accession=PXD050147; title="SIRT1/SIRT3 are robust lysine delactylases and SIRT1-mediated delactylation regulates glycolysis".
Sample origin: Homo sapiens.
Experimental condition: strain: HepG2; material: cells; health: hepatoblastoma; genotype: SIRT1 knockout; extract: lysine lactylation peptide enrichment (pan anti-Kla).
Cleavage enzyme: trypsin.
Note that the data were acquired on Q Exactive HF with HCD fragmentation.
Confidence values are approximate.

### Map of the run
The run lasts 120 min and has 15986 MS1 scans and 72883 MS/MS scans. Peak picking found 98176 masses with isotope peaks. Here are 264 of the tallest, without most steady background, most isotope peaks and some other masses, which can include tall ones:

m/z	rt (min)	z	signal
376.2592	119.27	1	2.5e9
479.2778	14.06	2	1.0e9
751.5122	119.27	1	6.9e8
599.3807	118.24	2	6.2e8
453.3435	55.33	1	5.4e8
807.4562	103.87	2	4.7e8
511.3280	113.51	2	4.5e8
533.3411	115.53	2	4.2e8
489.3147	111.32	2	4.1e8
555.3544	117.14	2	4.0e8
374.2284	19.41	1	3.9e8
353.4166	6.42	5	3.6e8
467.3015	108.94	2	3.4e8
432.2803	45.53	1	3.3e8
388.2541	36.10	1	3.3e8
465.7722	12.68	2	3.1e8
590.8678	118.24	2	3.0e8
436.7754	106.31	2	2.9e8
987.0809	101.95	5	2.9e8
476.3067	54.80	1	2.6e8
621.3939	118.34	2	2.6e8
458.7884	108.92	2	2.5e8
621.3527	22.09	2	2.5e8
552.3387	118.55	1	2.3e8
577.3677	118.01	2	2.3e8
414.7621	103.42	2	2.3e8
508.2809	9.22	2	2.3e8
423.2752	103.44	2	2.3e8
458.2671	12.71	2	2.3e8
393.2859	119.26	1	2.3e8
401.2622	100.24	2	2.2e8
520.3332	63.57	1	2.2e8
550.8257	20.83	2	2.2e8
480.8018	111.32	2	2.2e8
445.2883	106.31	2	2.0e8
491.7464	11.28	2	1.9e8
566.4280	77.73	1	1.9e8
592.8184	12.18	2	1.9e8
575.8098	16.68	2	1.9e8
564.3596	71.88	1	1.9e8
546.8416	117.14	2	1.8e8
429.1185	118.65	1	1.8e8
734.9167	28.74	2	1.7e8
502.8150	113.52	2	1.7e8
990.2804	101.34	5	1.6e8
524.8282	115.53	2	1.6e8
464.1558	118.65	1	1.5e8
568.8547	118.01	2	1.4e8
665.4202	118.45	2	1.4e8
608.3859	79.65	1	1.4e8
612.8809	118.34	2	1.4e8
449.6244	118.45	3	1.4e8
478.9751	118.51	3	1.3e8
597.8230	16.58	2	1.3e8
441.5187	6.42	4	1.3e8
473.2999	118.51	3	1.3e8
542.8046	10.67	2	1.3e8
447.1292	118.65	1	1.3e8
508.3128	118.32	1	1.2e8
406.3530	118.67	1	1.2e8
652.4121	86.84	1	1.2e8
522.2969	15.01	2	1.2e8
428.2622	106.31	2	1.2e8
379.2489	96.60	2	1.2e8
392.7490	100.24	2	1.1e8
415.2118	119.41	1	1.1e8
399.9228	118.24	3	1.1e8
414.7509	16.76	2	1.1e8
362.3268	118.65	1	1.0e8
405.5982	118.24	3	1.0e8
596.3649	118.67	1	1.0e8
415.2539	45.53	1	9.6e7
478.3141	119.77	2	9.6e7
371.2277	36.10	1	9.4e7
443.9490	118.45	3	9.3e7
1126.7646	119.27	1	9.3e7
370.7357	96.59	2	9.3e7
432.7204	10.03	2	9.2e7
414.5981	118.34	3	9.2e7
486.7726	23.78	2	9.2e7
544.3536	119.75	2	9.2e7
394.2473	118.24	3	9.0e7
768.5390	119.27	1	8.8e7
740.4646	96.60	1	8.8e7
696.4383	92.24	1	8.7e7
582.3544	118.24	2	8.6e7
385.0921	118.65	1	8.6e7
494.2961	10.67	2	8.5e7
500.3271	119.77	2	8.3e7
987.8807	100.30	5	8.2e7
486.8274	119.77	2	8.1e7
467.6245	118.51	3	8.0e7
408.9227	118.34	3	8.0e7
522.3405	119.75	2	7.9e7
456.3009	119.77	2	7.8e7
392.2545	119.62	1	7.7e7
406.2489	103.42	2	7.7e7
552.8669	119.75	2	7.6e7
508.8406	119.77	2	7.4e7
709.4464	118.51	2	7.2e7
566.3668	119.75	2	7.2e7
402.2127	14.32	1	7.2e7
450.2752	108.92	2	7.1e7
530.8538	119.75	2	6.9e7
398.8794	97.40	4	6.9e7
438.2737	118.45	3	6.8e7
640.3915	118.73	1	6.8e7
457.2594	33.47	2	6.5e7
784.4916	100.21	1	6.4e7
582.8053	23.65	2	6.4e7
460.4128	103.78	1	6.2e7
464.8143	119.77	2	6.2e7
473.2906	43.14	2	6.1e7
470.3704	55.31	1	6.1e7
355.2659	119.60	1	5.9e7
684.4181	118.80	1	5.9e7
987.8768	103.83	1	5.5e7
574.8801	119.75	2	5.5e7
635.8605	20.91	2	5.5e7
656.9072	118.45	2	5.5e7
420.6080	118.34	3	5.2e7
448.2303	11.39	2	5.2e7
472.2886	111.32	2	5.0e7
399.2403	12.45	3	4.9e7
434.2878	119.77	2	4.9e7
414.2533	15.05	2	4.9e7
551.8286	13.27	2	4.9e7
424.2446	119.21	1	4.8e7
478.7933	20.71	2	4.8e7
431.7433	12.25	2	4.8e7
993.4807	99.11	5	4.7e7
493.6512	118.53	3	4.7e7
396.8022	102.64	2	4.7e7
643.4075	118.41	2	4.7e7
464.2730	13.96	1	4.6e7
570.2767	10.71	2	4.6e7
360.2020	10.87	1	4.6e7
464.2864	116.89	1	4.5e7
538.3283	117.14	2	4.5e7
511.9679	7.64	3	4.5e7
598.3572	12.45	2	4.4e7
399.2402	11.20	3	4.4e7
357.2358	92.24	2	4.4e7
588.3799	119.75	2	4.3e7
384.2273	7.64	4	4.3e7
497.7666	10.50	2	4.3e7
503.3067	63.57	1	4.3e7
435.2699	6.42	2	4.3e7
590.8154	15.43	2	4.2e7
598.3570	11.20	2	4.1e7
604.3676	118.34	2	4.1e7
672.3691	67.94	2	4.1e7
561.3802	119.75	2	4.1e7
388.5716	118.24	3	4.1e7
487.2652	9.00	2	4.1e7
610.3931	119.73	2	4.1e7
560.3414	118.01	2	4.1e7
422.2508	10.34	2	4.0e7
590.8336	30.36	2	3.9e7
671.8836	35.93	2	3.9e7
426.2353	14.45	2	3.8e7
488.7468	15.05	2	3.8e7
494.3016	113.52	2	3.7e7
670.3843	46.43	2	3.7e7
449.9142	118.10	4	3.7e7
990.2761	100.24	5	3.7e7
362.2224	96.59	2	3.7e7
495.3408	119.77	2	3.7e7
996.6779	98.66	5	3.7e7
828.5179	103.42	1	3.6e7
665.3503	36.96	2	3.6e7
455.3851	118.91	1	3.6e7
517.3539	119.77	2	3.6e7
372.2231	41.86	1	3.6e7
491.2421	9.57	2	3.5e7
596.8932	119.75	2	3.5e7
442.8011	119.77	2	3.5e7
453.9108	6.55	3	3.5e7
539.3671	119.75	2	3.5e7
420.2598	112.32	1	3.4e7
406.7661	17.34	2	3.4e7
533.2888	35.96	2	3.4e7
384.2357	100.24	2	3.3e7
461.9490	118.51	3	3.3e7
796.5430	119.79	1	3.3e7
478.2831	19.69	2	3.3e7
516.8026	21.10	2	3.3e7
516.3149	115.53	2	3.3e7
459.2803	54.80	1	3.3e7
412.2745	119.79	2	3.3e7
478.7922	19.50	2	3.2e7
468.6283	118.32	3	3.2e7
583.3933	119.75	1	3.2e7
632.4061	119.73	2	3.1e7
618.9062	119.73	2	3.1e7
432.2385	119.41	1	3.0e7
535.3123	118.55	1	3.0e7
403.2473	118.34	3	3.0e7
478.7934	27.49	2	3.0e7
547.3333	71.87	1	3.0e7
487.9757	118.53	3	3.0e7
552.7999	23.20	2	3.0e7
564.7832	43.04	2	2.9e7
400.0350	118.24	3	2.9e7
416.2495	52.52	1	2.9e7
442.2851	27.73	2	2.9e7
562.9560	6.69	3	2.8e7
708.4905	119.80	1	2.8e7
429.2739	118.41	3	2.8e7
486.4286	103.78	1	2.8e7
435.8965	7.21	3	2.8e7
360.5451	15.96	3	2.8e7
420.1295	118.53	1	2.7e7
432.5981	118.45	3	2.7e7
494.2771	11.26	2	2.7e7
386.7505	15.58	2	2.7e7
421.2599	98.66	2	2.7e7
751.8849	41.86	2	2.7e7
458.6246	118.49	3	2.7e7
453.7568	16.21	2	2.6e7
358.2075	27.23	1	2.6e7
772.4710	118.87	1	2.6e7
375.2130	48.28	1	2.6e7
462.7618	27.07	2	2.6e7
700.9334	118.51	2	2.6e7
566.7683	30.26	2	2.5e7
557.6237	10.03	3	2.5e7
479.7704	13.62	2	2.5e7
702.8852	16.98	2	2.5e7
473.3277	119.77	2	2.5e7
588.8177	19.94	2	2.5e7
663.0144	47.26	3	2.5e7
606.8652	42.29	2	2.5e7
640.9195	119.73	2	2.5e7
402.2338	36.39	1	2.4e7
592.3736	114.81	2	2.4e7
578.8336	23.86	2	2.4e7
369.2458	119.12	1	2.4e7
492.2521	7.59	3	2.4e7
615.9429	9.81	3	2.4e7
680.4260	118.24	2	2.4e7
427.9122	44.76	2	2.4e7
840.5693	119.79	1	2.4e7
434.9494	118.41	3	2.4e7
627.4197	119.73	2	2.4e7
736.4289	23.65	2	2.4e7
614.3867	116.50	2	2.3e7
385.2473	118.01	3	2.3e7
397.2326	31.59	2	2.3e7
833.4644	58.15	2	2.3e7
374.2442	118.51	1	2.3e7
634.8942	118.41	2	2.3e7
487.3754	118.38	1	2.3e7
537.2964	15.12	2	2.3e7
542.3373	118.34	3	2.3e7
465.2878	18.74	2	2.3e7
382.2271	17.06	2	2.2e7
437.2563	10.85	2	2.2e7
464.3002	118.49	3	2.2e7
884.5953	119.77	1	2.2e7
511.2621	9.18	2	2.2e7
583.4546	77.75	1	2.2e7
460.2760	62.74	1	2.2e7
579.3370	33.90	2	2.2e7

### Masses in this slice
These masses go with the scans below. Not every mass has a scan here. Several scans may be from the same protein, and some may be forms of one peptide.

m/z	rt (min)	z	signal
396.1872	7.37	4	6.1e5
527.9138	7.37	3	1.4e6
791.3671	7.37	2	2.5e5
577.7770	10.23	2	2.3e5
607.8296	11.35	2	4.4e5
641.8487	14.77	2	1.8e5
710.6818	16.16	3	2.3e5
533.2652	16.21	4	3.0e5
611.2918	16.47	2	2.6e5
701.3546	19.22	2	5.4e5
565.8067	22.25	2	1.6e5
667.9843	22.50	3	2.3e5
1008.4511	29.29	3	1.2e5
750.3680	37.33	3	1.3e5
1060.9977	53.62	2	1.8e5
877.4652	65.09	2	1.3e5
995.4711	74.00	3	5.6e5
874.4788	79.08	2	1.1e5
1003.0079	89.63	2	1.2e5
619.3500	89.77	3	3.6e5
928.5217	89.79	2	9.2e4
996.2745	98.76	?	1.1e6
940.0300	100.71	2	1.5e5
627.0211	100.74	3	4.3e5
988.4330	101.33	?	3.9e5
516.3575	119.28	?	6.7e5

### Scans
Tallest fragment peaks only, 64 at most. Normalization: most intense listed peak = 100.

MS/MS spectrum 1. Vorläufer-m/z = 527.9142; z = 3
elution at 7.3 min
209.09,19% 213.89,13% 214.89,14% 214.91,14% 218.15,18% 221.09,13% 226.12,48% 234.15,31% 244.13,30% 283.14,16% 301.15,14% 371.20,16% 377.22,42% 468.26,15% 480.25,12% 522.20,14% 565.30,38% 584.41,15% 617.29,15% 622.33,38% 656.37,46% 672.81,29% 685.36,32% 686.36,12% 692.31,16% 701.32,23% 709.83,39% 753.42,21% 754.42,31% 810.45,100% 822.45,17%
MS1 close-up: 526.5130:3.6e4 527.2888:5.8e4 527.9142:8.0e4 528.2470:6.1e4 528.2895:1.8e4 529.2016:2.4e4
Peak identities:
m/z 234.15: y2 +SK
m/z 371.20: y3 +H
m/z 468.26: y4 +P
m/z 565.30: y5 +P
m/z 622.33: y6 +G
m/z 822.45: y7 +K[+72.0211]
m/z 480.25: y8^2 +H
m/z 617.29: y10^2 +NC[+57.0215]
m/z 709.83: y12^2 +GQ
m/z 221.09: b2 +YG
m/z 226.12: y4-NH3^2
m/z 672.81: y11-NH3^2
m/z 701.32: y12-NH3^2
Possible identities: {"YGQNC[+57.0215]HK[+72.0211]GPPHSK": "75%"}

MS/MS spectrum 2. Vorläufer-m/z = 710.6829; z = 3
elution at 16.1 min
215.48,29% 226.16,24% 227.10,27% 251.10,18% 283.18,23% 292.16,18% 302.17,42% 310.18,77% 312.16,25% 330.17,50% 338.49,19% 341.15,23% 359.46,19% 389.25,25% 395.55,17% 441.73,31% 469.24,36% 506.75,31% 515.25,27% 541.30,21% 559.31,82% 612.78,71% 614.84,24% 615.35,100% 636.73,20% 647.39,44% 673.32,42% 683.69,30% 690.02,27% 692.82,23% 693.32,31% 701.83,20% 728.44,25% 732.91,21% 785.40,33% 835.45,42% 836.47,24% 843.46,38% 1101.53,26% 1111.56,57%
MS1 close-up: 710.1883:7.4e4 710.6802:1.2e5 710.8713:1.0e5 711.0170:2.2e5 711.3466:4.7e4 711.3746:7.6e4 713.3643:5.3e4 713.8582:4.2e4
Peak identities:
m/z 389.25: y3 +NKK
m/z 615.35: y5 +PE
m/z 728.44: y6 +L
m/z 843.46: y7 +D
m/z 1101.53: y9 +EE
m/z 673.32: y11^2 +PM[+15.9949]
m/z 330.17: b2 +K[+72.0211]E
m/z 559.31: b4 +TK
m/z 785.40: b6 +PE
m/z 441.73: b7^2 +P
m/z 515.25: b8^2 +M[+15.9949]
m/z 312.16: b2-H2O
m/z 541.30: b4-H2O
m/z 302.17: a2
m/z 226.16: KP internal
m/z 227.10: PE internal
m/z 341.15: PEN internal
m/z 469.24: PENK internal
Possible identities: {"K[+72.0211]ETKPEPM[+15.9949]EEDLPENKK": "60%", "KETK[+72.0211]PEPM[+15.9949]EEDLPENKK": "15%"}
The fragments leave the site open.

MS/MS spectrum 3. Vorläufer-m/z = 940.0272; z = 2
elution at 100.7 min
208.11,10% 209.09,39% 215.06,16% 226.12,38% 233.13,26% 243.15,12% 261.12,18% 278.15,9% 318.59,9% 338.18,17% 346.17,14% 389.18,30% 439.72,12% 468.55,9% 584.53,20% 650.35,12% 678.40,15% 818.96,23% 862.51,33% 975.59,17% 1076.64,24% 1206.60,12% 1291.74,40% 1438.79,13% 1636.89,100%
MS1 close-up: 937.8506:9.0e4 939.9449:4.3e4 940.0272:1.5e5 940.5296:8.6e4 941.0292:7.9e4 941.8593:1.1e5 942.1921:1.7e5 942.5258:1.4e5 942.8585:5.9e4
Peak identities:
m/z 338.18: y2 +YR
m/z 678.40: y5 +LNI
m/z 862.51: y7 +AL
m/z 975.59: y8 +I
m/z 1076.64: y9 +T
m/z 1291.74: y11 +SQ
m/z 1438.79: y12 +F
m/z 1636.89: y14 +PT
m/z 818.96: y14^2
m/z 243.15: b2 +NK
m/z 226.12: b2-NH3
m/z 346.17: PTF internal
Possible identities: {"NKPTFSQTIALLNIYR": "99%"}

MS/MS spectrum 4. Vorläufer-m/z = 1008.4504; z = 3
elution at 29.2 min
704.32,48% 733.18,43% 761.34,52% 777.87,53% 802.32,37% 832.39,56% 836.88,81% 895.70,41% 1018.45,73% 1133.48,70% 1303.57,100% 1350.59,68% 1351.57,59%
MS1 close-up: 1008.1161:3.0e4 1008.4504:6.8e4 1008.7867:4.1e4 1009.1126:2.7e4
Peak identities:
m/z 704.32: y6
m/z 761.34: y7 +G
m/z 832.39: y8 +A
m/z 1018.45: y10 +GE
m/z 1133.48: y11 +N[+0.9840]
m/z 1303.57: y13 +GL
m/z 836.88: y17^2
m/z 1350.59: b14
Possible identities: {"GPPHSK[+72.0211]SGGGTGEEPGSQGLN[+0.9840]GEAGPEDSTR via the M+1 peak": "40%"}

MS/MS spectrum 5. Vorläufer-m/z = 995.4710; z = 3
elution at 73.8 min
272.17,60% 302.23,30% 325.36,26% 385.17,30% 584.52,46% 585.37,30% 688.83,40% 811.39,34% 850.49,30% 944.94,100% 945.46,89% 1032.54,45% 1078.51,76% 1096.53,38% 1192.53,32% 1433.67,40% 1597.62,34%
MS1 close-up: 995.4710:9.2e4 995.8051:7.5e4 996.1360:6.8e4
Peak identities:
m/z 272.17: y2 +PR
m/z 585.37: y4 +K[+72.0211]L
m/z 1032.54: y9
m/z 688.83: y12^2 +PSC[+57.0215]
m/z 1433.67: y13 +G
m/z 944.94: y18^2
m/z 1078.51: y21^2 +PGI
m/z 1096.53: b12
m/z 385.17: PTGE internal
Possible identities: {"GTEAGQVGEPGIPTGEAGPSC[+57.0215]SSASDK[+72.0211]LPR": "35%"}

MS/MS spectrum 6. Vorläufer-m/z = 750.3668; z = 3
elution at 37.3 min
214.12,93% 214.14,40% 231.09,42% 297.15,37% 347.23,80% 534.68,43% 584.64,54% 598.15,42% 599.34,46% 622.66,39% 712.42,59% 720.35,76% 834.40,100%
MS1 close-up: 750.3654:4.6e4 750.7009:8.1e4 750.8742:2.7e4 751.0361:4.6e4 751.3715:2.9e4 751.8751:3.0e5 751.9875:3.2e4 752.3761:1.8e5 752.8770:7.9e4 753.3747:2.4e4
Peak identities:
m/z 347.23: y2 +K[+72.0211]K
m/z 720.35: y6
m/z 834.40: y7 +N
m/z 599.34: b5
m/z 712.42: b6 +L
Possible identities: {"KLEEVLSTEGAEENGNSDK[+72.0211]K": "40%"}

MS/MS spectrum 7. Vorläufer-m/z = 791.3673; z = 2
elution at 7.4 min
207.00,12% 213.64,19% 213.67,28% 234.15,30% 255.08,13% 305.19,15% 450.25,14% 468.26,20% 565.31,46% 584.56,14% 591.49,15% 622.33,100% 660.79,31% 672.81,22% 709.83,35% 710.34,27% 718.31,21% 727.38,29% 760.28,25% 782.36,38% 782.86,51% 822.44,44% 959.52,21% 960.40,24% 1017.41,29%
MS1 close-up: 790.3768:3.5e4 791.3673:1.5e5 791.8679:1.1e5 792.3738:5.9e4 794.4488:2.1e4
Peak identities:
m/z 234.15: y2 +SK
m/z 468.26: y4 +PH
m/z 565.31: y5 +P
m/z 622.33: y6 +G
m/z 822.44: y7 +K[+72.0211]
m/z 959.52: y8 +H
m/z 709.83: y12^2
m/z 760.28: b6
m/z 960.40: b7 +K[+72.0211]
m/z 1017.41: b8 +G
m/z 718.31: b12^2
m/z 450.25: y4-H2O
m/z 672.81: y11-NH3^2
m/z 782.36: p-H2O^2
m/z 782.86: p-NH3^2
Possible identities: {"YGQNC[+57.0215]HK[+72.0211]GPPHSK": "75%"}

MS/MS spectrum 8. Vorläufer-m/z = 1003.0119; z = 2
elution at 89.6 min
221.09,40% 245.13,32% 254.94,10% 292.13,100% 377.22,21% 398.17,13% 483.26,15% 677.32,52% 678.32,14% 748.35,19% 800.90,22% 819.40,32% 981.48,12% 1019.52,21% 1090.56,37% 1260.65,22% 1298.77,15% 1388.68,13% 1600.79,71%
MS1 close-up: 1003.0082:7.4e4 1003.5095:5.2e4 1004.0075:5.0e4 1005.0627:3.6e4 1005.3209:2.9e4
Peak identities:
m/z 677.32: y5
m/z 748.35: y6 +A
m/z 819.40: y7 +A
m/z 1019.52: y8 +K[+72.0211]
m/z 1090.56: y9 +A
m/z 1260.65: y11 +GI
m/z 1600.79: y14 +PDQ
m/z 800.90: y14^2
m/z 221.09: b2 +YG
m/z 292.13: b3 +A
m/z 398.17: PDQG internal
Possible identities: {"YGALPDQGIAK[+72.0211]AAPEEFR": "90%"}

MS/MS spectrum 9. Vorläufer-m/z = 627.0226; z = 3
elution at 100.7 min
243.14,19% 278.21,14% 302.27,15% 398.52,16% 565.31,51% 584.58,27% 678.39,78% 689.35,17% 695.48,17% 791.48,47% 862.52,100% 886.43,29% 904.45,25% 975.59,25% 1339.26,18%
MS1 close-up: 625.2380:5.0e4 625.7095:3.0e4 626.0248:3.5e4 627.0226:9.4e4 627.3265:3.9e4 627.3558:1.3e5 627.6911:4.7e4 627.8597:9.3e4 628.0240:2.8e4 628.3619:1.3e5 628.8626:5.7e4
Same neutral mass as scan 3, in a different charge state and at about the same time. The peaks in common include that scan's b2, y5, y7 and y8.
Peak identities:
m/z 565.31: y4
m/z 678.39: y5 +L
m/z 791.48: y6 +L
m/z 862.52: y7 +A
m/z 975.59: y8 +I
m/z 243.14: b2 +NK
m/z 904.45: b8
m/z 886.43: b8-H2O
Possible identities: {"NKPTFSQTIALLNIYR": "90%"}

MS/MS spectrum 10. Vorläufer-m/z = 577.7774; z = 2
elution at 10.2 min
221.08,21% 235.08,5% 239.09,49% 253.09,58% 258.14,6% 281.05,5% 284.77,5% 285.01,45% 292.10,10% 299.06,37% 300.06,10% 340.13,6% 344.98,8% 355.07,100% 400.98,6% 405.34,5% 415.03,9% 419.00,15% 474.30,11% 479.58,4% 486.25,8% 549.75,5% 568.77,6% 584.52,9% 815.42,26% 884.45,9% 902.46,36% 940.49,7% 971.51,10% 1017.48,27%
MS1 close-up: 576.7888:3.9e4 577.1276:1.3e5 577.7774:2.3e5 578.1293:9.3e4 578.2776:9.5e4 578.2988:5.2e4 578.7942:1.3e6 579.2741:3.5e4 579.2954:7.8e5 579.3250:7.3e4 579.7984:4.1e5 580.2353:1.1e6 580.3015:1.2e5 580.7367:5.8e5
Peak identities:
m/z 474.30: y3 +VK[+72.0211]R
m/z 815.42: y6 +PED
m/z 902.46: y7 +S
m/z 1017.48: y8 +D
m/z 253.09: b2 +HD
m/z 340.13: b3 +S
m/z 884.45: y7-H2O
m/z 235.08: b2-H2O
m/z 568.77: p-H2O^2
Possible identities: {"HDSPEDVK[+72.0211]R": "75%"}

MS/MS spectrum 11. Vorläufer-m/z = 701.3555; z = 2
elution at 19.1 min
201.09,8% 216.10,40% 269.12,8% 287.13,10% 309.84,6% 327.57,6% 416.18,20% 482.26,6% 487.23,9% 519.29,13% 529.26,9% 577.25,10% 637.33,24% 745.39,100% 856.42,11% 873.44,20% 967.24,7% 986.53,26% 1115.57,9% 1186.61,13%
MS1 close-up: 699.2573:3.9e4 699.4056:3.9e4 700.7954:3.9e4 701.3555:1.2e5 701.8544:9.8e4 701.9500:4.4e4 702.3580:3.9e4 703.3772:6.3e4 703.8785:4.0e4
Peak identities:
m/z 519.29: y4
m/z 745.39: y6 +PE
m/z 873.44: y7 +Q
m/z 986.53: y8 +L
m/z 1115.57: y9 +E
m/z 1186.61: y10 +A
m/z 216.10: b2 +NT
m/z 287.13: b3 +A
m/z 416.18: b4 +E
m/z 529.26: b5 +L
m/z 856.42: y7-NH3
m/z 269.12: b3-H2O
m/z 201.09: AE internal
Possible identities: {"NTAELQPESGK[+72.0211]R": "75%"}

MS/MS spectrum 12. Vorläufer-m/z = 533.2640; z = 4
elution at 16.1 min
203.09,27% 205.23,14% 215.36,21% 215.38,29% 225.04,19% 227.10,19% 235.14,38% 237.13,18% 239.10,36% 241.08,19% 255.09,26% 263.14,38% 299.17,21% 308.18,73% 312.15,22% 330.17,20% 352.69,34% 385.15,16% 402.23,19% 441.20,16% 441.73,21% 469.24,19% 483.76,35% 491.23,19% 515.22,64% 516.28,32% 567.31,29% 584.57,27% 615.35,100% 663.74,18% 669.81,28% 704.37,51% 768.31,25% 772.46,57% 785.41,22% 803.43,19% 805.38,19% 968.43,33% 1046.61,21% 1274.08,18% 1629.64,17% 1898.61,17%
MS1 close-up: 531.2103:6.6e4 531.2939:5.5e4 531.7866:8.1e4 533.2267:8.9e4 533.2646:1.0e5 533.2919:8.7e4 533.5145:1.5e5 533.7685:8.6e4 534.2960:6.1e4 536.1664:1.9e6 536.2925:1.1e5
Peak identities:
m/z 615.35: y5
m/z 308.18: y5^2
m/z 330.17: b2 +K[+72.0211]E
m/z 785.41: b6
m/z 441.73: b7^2 +P
m/z 299.17: y5-H2O^2
m/z 312.15: b2-H2O
m/z 469.24: PENK internal
Possible identities: {"K[+72.0211]ETKPEPM[+15.9949]EEDLPENKK": "40%"}

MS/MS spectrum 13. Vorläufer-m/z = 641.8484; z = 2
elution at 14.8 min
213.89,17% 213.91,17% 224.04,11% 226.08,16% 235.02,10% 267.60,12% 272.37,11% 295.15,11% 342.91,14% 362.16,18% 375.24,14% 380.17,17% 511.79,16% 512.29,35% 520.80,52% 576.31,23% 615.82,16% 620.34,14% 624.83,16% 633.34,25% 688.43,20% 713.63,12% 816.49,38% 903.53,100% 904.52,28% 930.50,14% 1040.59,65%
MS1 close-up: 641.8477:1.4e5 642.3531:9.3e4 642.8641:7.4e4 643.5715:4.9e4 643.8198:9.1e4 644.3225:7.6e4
Peak identities:
m/z 688.43: y5
m/z 816.49: y6 +Q
m/z 903.53: y7 +S
m/z 1040.59: y8 +H
m/z 520.80: y8^2
m/z 380.17: b3 +NQH
m/z 511.79: y8-H2O^2
m/z 576.31: y9-NH3^2
m/z 226.08: b2-NH3
m/z 362.16: b3-H2O
Possible identities: {"NQHSQSK[+72.0211]LLR": "35%"}

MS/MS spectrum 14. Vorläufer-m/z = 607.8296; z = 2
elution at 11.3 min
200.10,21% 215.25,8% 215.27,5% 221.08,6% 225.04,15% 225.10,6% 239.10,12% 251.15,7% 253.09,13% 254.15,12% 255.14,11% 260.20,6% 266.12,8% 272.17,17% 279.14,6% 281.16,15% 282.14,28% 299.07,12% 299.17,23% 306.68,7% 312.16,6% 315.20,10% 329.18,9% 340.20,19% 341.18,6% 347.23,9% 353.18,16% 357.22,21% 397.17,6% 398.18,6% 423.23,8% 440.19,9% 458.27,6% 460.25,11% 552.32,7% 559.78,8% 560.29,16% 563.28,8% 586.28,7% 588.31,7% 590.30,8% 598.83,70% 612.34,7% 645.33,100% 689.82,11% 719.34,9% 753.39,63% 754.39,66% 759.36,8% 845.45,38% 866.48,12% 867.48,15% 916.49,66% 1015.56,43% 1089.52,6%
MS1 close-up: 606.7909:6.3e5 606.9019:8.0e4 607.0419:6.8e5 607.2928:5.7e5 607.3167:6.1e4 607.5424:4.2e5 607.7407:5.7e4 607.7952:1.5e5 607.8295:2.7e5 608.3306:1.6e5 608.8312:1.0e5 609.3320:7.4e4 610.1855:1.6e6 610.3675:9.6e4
Peak identities:
m/z 272.17: y2 +PR
m/z 460.25: y4 +ST
m/z 588.31: y5 +Q
m/z 645.33: y6 +G
m/z 845.45: y7 +K[+72.0211]
m/z 423.23: y7^2
m/z 916.49: y8 +A
m/z 1015.56: y9 +V
m/z 200.10: b2 +QA
m/z 299.17: b3 +V
m/z 255.14: y2-NH3
m/z 281.16: b3-H2O
m/z 282.14: b3-NH3
m/z 353.18: b4-NH3
m/z 552.32: b5-H2O
m/z 598.83: p-H2O^2
m/z 329.18: AK[+72.0211]G internal
Possible identities: {"QAVAK[+72.0211]GQSTPR": "90%"}

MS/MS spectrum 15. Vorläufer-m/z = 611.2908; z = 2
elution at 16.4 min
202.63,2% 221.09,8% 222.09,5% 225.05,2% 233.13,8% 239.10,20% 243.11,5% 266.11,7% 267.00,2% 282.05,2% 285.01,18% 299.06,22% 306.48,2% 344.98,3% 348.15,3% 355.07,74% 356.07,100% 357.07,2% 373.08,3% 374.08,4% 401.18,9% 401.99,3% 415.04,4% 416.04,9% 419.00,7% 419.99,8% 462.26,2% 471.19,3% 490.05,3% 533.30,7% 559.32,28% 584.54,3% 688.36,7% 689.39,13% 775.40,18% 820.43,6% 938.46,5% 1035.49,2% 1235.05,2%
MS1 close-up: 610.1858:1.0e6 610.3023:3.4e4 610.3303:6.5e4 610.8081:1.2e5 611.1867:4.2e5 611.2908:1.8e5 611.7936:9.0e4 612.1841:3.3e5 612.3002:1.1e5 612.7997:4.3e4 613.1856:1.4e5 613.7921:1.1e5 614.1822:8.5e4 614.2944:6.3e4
Peak identities:
m/z 462.26: y3 +SK[+72.0211]R
m/z 559.32: y4 +P
m/z 688.36: y5 +E
m/z 775.40: y6 +S
m/z 938.46: y7 +Y
m/z 266.11: b3-H2O
Possible identities: {"EGPYSEPSK[+72.0211]R": "85%"}

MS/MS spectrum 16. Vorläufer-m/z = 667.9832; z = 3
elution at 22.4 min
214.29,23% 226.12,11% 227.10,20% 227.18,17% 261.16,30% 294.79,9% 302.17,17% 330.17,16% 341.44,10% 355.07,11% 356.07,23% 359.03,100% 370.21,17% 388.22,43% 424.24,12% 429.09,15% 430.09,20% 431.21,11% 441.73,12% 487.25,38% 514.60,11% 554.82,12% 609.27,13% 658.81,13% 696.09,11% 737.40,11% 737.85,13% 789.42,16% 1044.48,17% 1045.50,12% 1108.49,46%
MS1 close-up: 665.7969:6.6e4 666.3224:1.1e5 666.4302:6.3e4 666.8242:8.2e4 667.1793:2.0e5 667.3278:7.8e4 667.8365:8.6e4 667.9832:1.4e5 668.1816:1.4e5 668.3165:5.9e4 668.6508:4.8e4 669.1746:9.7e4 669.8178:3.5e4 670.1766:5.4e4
Peak identities:
m/z 261.16: y2 +NK
m/z 487.25: y4 +PE
m/z 609.27: y10^2
m/z 330.17: b2 +K[+72.0211]E
m/z 431.21: b3 +T
m/z 441.73: b7^2
m/z 302.17: a2
Possible identities: {"K[+72.0211]ETKPEPM[+15.9949]EEDLPENK": "40%"}

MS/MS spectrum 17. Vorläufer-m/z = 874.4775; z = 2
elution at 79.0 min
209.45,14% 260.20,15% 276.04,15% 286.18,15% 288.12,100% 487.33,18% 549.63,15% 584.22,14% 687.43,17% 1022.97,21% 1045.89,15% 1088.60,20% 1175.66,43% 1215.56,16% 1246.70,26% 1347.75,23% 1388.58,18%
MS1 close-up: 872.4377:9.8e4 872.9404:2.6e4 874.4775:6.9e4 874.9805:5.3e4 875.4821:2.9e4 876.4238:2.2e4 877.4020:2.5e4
Peak identities:
m/z 260.20: y2 +LK
m/z 487.33: y4 +NL
m/z 687.43: y6 +SL
m/z 1175.66: y10
m/z 1246.70: y11 +A
m/z 1347.75: y12 +T
m/z 288.12: b3 +TGE
m/z 286.18: ITA internal
Possible identities: {"TGEITASSNK[+72.0211]SLNLLK": "40%"}

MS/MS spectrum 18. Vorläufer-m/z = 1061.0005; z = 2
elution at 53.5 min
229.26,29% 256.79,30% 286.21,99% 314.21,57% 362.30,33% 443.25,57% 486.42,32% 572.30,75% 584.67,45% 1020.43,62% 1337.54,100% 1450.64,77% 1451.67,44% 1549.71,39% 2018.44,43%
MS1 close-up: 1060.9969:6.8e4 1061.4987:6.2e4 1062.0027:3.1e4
Peak identities:
m/z 1020.43: y10
m/z 1337.54: y13 +STE
m/z 1450.64: y14 +L
m/z 1549.71: y15 +V
m/z 314.21: b2 +K[+72.0211]L
m/z 443.25: b3 +E
m/z 572.30: b4 +E
m/z 286.21: a2
Possible identities: {"K[+72.0211]LEEVLSTEGAEENGNSDK": "40%"}

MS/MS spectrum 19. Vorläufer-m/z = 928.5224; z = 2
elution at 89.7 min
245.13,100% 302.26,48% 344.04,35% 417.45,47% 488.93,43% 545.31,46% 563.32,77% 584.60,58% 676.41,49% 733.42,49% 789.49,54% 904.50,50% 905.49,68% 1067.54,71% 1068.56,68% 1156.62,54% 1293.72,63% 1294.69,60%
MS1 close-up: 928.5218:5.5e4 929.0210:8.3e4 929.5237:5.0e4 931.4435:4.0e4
Peak identities:
m/z 733.42: y7
m/z 904.50: y9 +GN
m/z 1067.54: y10 +Y
m/z 1293.72: y12 +LL
m/z 563.32: b5
m/z 676.41: b6 +L
m/z 789.49: b7 +L
m/z 545.31: b5-H2O
Possible identities: {"KAYTVLLYGNGPGYVLK": "90%"}

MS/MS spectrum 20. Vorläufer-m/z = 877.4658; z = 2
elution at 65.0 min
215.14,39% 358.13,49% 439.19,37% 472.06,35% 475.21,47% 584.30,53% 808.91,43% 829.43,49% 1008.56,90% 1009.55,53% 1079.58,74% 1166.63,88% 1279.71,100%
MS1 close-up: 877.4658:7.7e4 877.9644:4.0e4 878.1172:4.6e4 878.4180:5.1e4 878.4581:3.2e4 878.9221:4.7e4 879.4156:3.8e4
Peak identities:
m/z 1008.56: y9
m/z 1079.58: y10 +A
m/z 1166.63: y11 +S
m/z 1279.71: y12 +L
m/z 475.21: b6
m/z 358.13: b5-H2O
Possible identities: {"SSSGGVLSASSSSSK[+72.0211]LLK": "35%"}

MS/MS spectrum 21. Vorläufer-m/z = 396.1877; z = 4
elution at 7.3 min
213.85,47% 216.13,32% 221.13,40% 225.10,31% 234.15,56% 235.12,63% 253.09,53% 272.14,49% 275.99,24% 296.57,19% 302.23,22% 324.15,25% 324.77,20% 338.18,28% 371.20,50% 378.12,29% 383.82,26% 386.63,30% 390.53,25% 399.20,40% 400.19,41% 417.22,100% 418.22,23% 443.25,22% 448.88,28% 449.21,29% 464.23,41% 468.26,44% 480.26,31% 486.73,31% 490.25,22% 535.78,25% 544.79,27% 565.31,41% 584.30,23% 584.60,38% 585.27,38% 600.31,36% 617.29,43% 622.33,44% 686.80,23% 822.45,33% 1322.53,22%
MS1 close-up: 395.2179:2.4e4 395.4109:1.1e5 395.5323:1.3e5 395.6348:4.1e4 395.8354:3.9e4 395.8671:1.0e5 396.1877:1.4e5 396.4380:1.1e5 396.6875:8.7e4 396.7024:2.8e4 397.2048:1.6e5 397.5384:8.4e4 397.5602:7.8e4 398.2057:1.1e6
Peak identities:
m/z 234.15: y2 +SK
m/z 371.20: y3 +H
m/z 468.26: y4 +P
m/z 565.31: y5 +P
m/z 622.33: y6 +G
m/z 822.45: y7 +K[+72.0211]
m/z 480.26: y8^2 +H
m/z 617.29: y10^2 +NC[+57.0215]
m/z 216.13: y2-H2O
Possible identities: {"YGQNC[+57.0215]HK[+72.0211]GPPHSK": "75%"}

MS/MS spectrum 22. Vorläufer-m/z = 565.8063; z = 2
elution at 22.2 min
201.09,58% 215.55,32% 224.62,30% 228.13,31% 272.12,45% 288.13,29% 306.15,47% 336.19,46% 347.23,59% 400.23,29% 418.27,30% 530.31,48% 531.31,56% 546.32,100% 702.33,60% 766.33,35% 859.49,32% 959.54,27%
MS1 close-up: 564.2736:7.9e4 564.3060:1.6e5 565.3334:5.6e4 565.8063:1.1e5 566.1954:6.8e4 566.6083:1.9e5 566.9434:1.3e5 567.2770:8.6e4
Peak identities:
m/z 347.23: y2 +K[+72.0211]K
m/z 418.27: y3 +A
m/z 546.32: y5 +GA
m/z 859.49: y8 +EAL
m/z 201.09: b2 +EA
m/z 272.12: b3 +A
Possible identities: {"EAAEALGAAK[+72.0211]K": "65%", "EAAEALGAAKK[+72.0211]": "10%"}
The fragments leave the site open.

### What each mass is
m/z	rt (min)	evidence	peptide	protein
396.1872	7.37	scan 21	YGQNC[+57.0215]HK[+72.0211]GPPHSK (uncertain)	PPM1G, if the peptide is right
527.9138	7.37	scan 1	YGQNC[+57.0215]HK[+72.0211]GPPHSK (uncertain)	PPM1G, if the peptide is right
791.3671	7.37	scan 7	YGQNC[+57.0215]HK[+72.0211]GPPHSK (uncertain)	PPM1G, if the peptide is right
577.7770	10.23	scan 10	HDSPEDVK[+72.0211]R (uncertain)	STIP1, if the peptide is right
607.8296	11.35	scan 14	QAVAK[+72.0211]GQSTPR	PALM2AKAP2
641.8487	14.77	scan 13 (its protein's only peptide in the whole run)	NQHSQSK[+72.0211]LLR (only a guess)	TTC1, if the peptide is right (rests on one peptide)
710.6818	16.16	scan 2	K[+72.0211]ETKPEPM[+15.9949]EEDLPENKK (uncertain)	STIP1, if the peptide is right
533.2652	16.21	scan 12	K[+72.0211]ETKPEPM[+15.9949]EEDLPENKK (only a guess)	STIP1, if the peptide is right
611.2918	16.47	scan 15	EGPYSEPSK[+72.0211]R	PALM2AKAP2
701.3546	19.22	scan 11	NTAELQPESGK[+72.0211]R (uncertain)	PPM1G, if the peptide is right
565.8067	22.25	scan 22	EAAEALGAAK[+72.0211]K (uncertain)	ALPP, if the peptide is right
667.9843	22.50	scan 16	K[+72.0211]ETKPEPM[+15.9949]EEDLPENK (only a guess)	STIP1, if the peptide is right
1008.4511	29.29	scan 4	GPPHSK[+72.0211]SGGGTGEEPGSQGLN[+0.9840]GEAGPEDSTR via the M+1 peak (only a guess)	PPM1G, if the peptide is right
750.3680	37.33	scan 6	KLEEVLSTEGAEENGNSDK[+72.0211]K (only a guess)	PPM1G, if the peptide is right
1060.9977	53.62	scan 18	K[+72.0211]LEEVLSTEGAEENGNSDK (only a guess)	PPM1G, if the peptide is right
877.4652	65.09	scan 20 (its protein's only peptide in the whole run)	SSSGGVLSASSSSSK[+72.0211]LLK (only a guess)	ATXN7, if the peptide is right (rests on one peptide)
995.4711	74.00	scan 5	GTEAGQVGEPGIPTGEAGPSC[+57.0215]SSASDK[+72.0211]LPR (only a guess)	PPM1G, if the peptide is right
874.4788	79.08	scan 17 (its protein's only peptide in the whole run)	TGEITASSNK[+72.0211]SLNLLK (only a guess)	NPLOC4, if the peptide is right (rests on one peptide)
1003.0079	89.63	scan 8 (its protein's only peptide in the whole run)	YGALPDQGIAK[+72.0211]AAPEEFR	IGBP1 (rests on one peptide)
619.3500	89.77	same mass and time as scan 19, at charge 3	KAYTVLLYGNGPGYVLK	ALPP (or a close relative)
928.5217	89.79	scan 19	KAYTVLLYGNGPGYVLK	ALPP (or a close relative)
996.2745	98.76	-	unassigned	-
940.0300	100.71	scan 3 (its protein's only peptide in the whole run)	NKPTFSQTIALLNIYR	U2AF1 (rests on one peptide)
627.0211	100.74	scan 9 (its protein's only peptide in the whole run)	NKPTFSQTIALLNIYR	U2AF1 (rests on one peptide)
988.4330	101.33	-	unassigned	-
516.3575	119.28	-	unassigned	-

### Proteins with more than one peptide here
- Scans 14 and 15: 2 peptides of PALM2-AKAP2 fusion protein (PALM2AKAP2, Q9Y2D5). These scans cover residues 569-579 and 646-655 of its 1103 residues.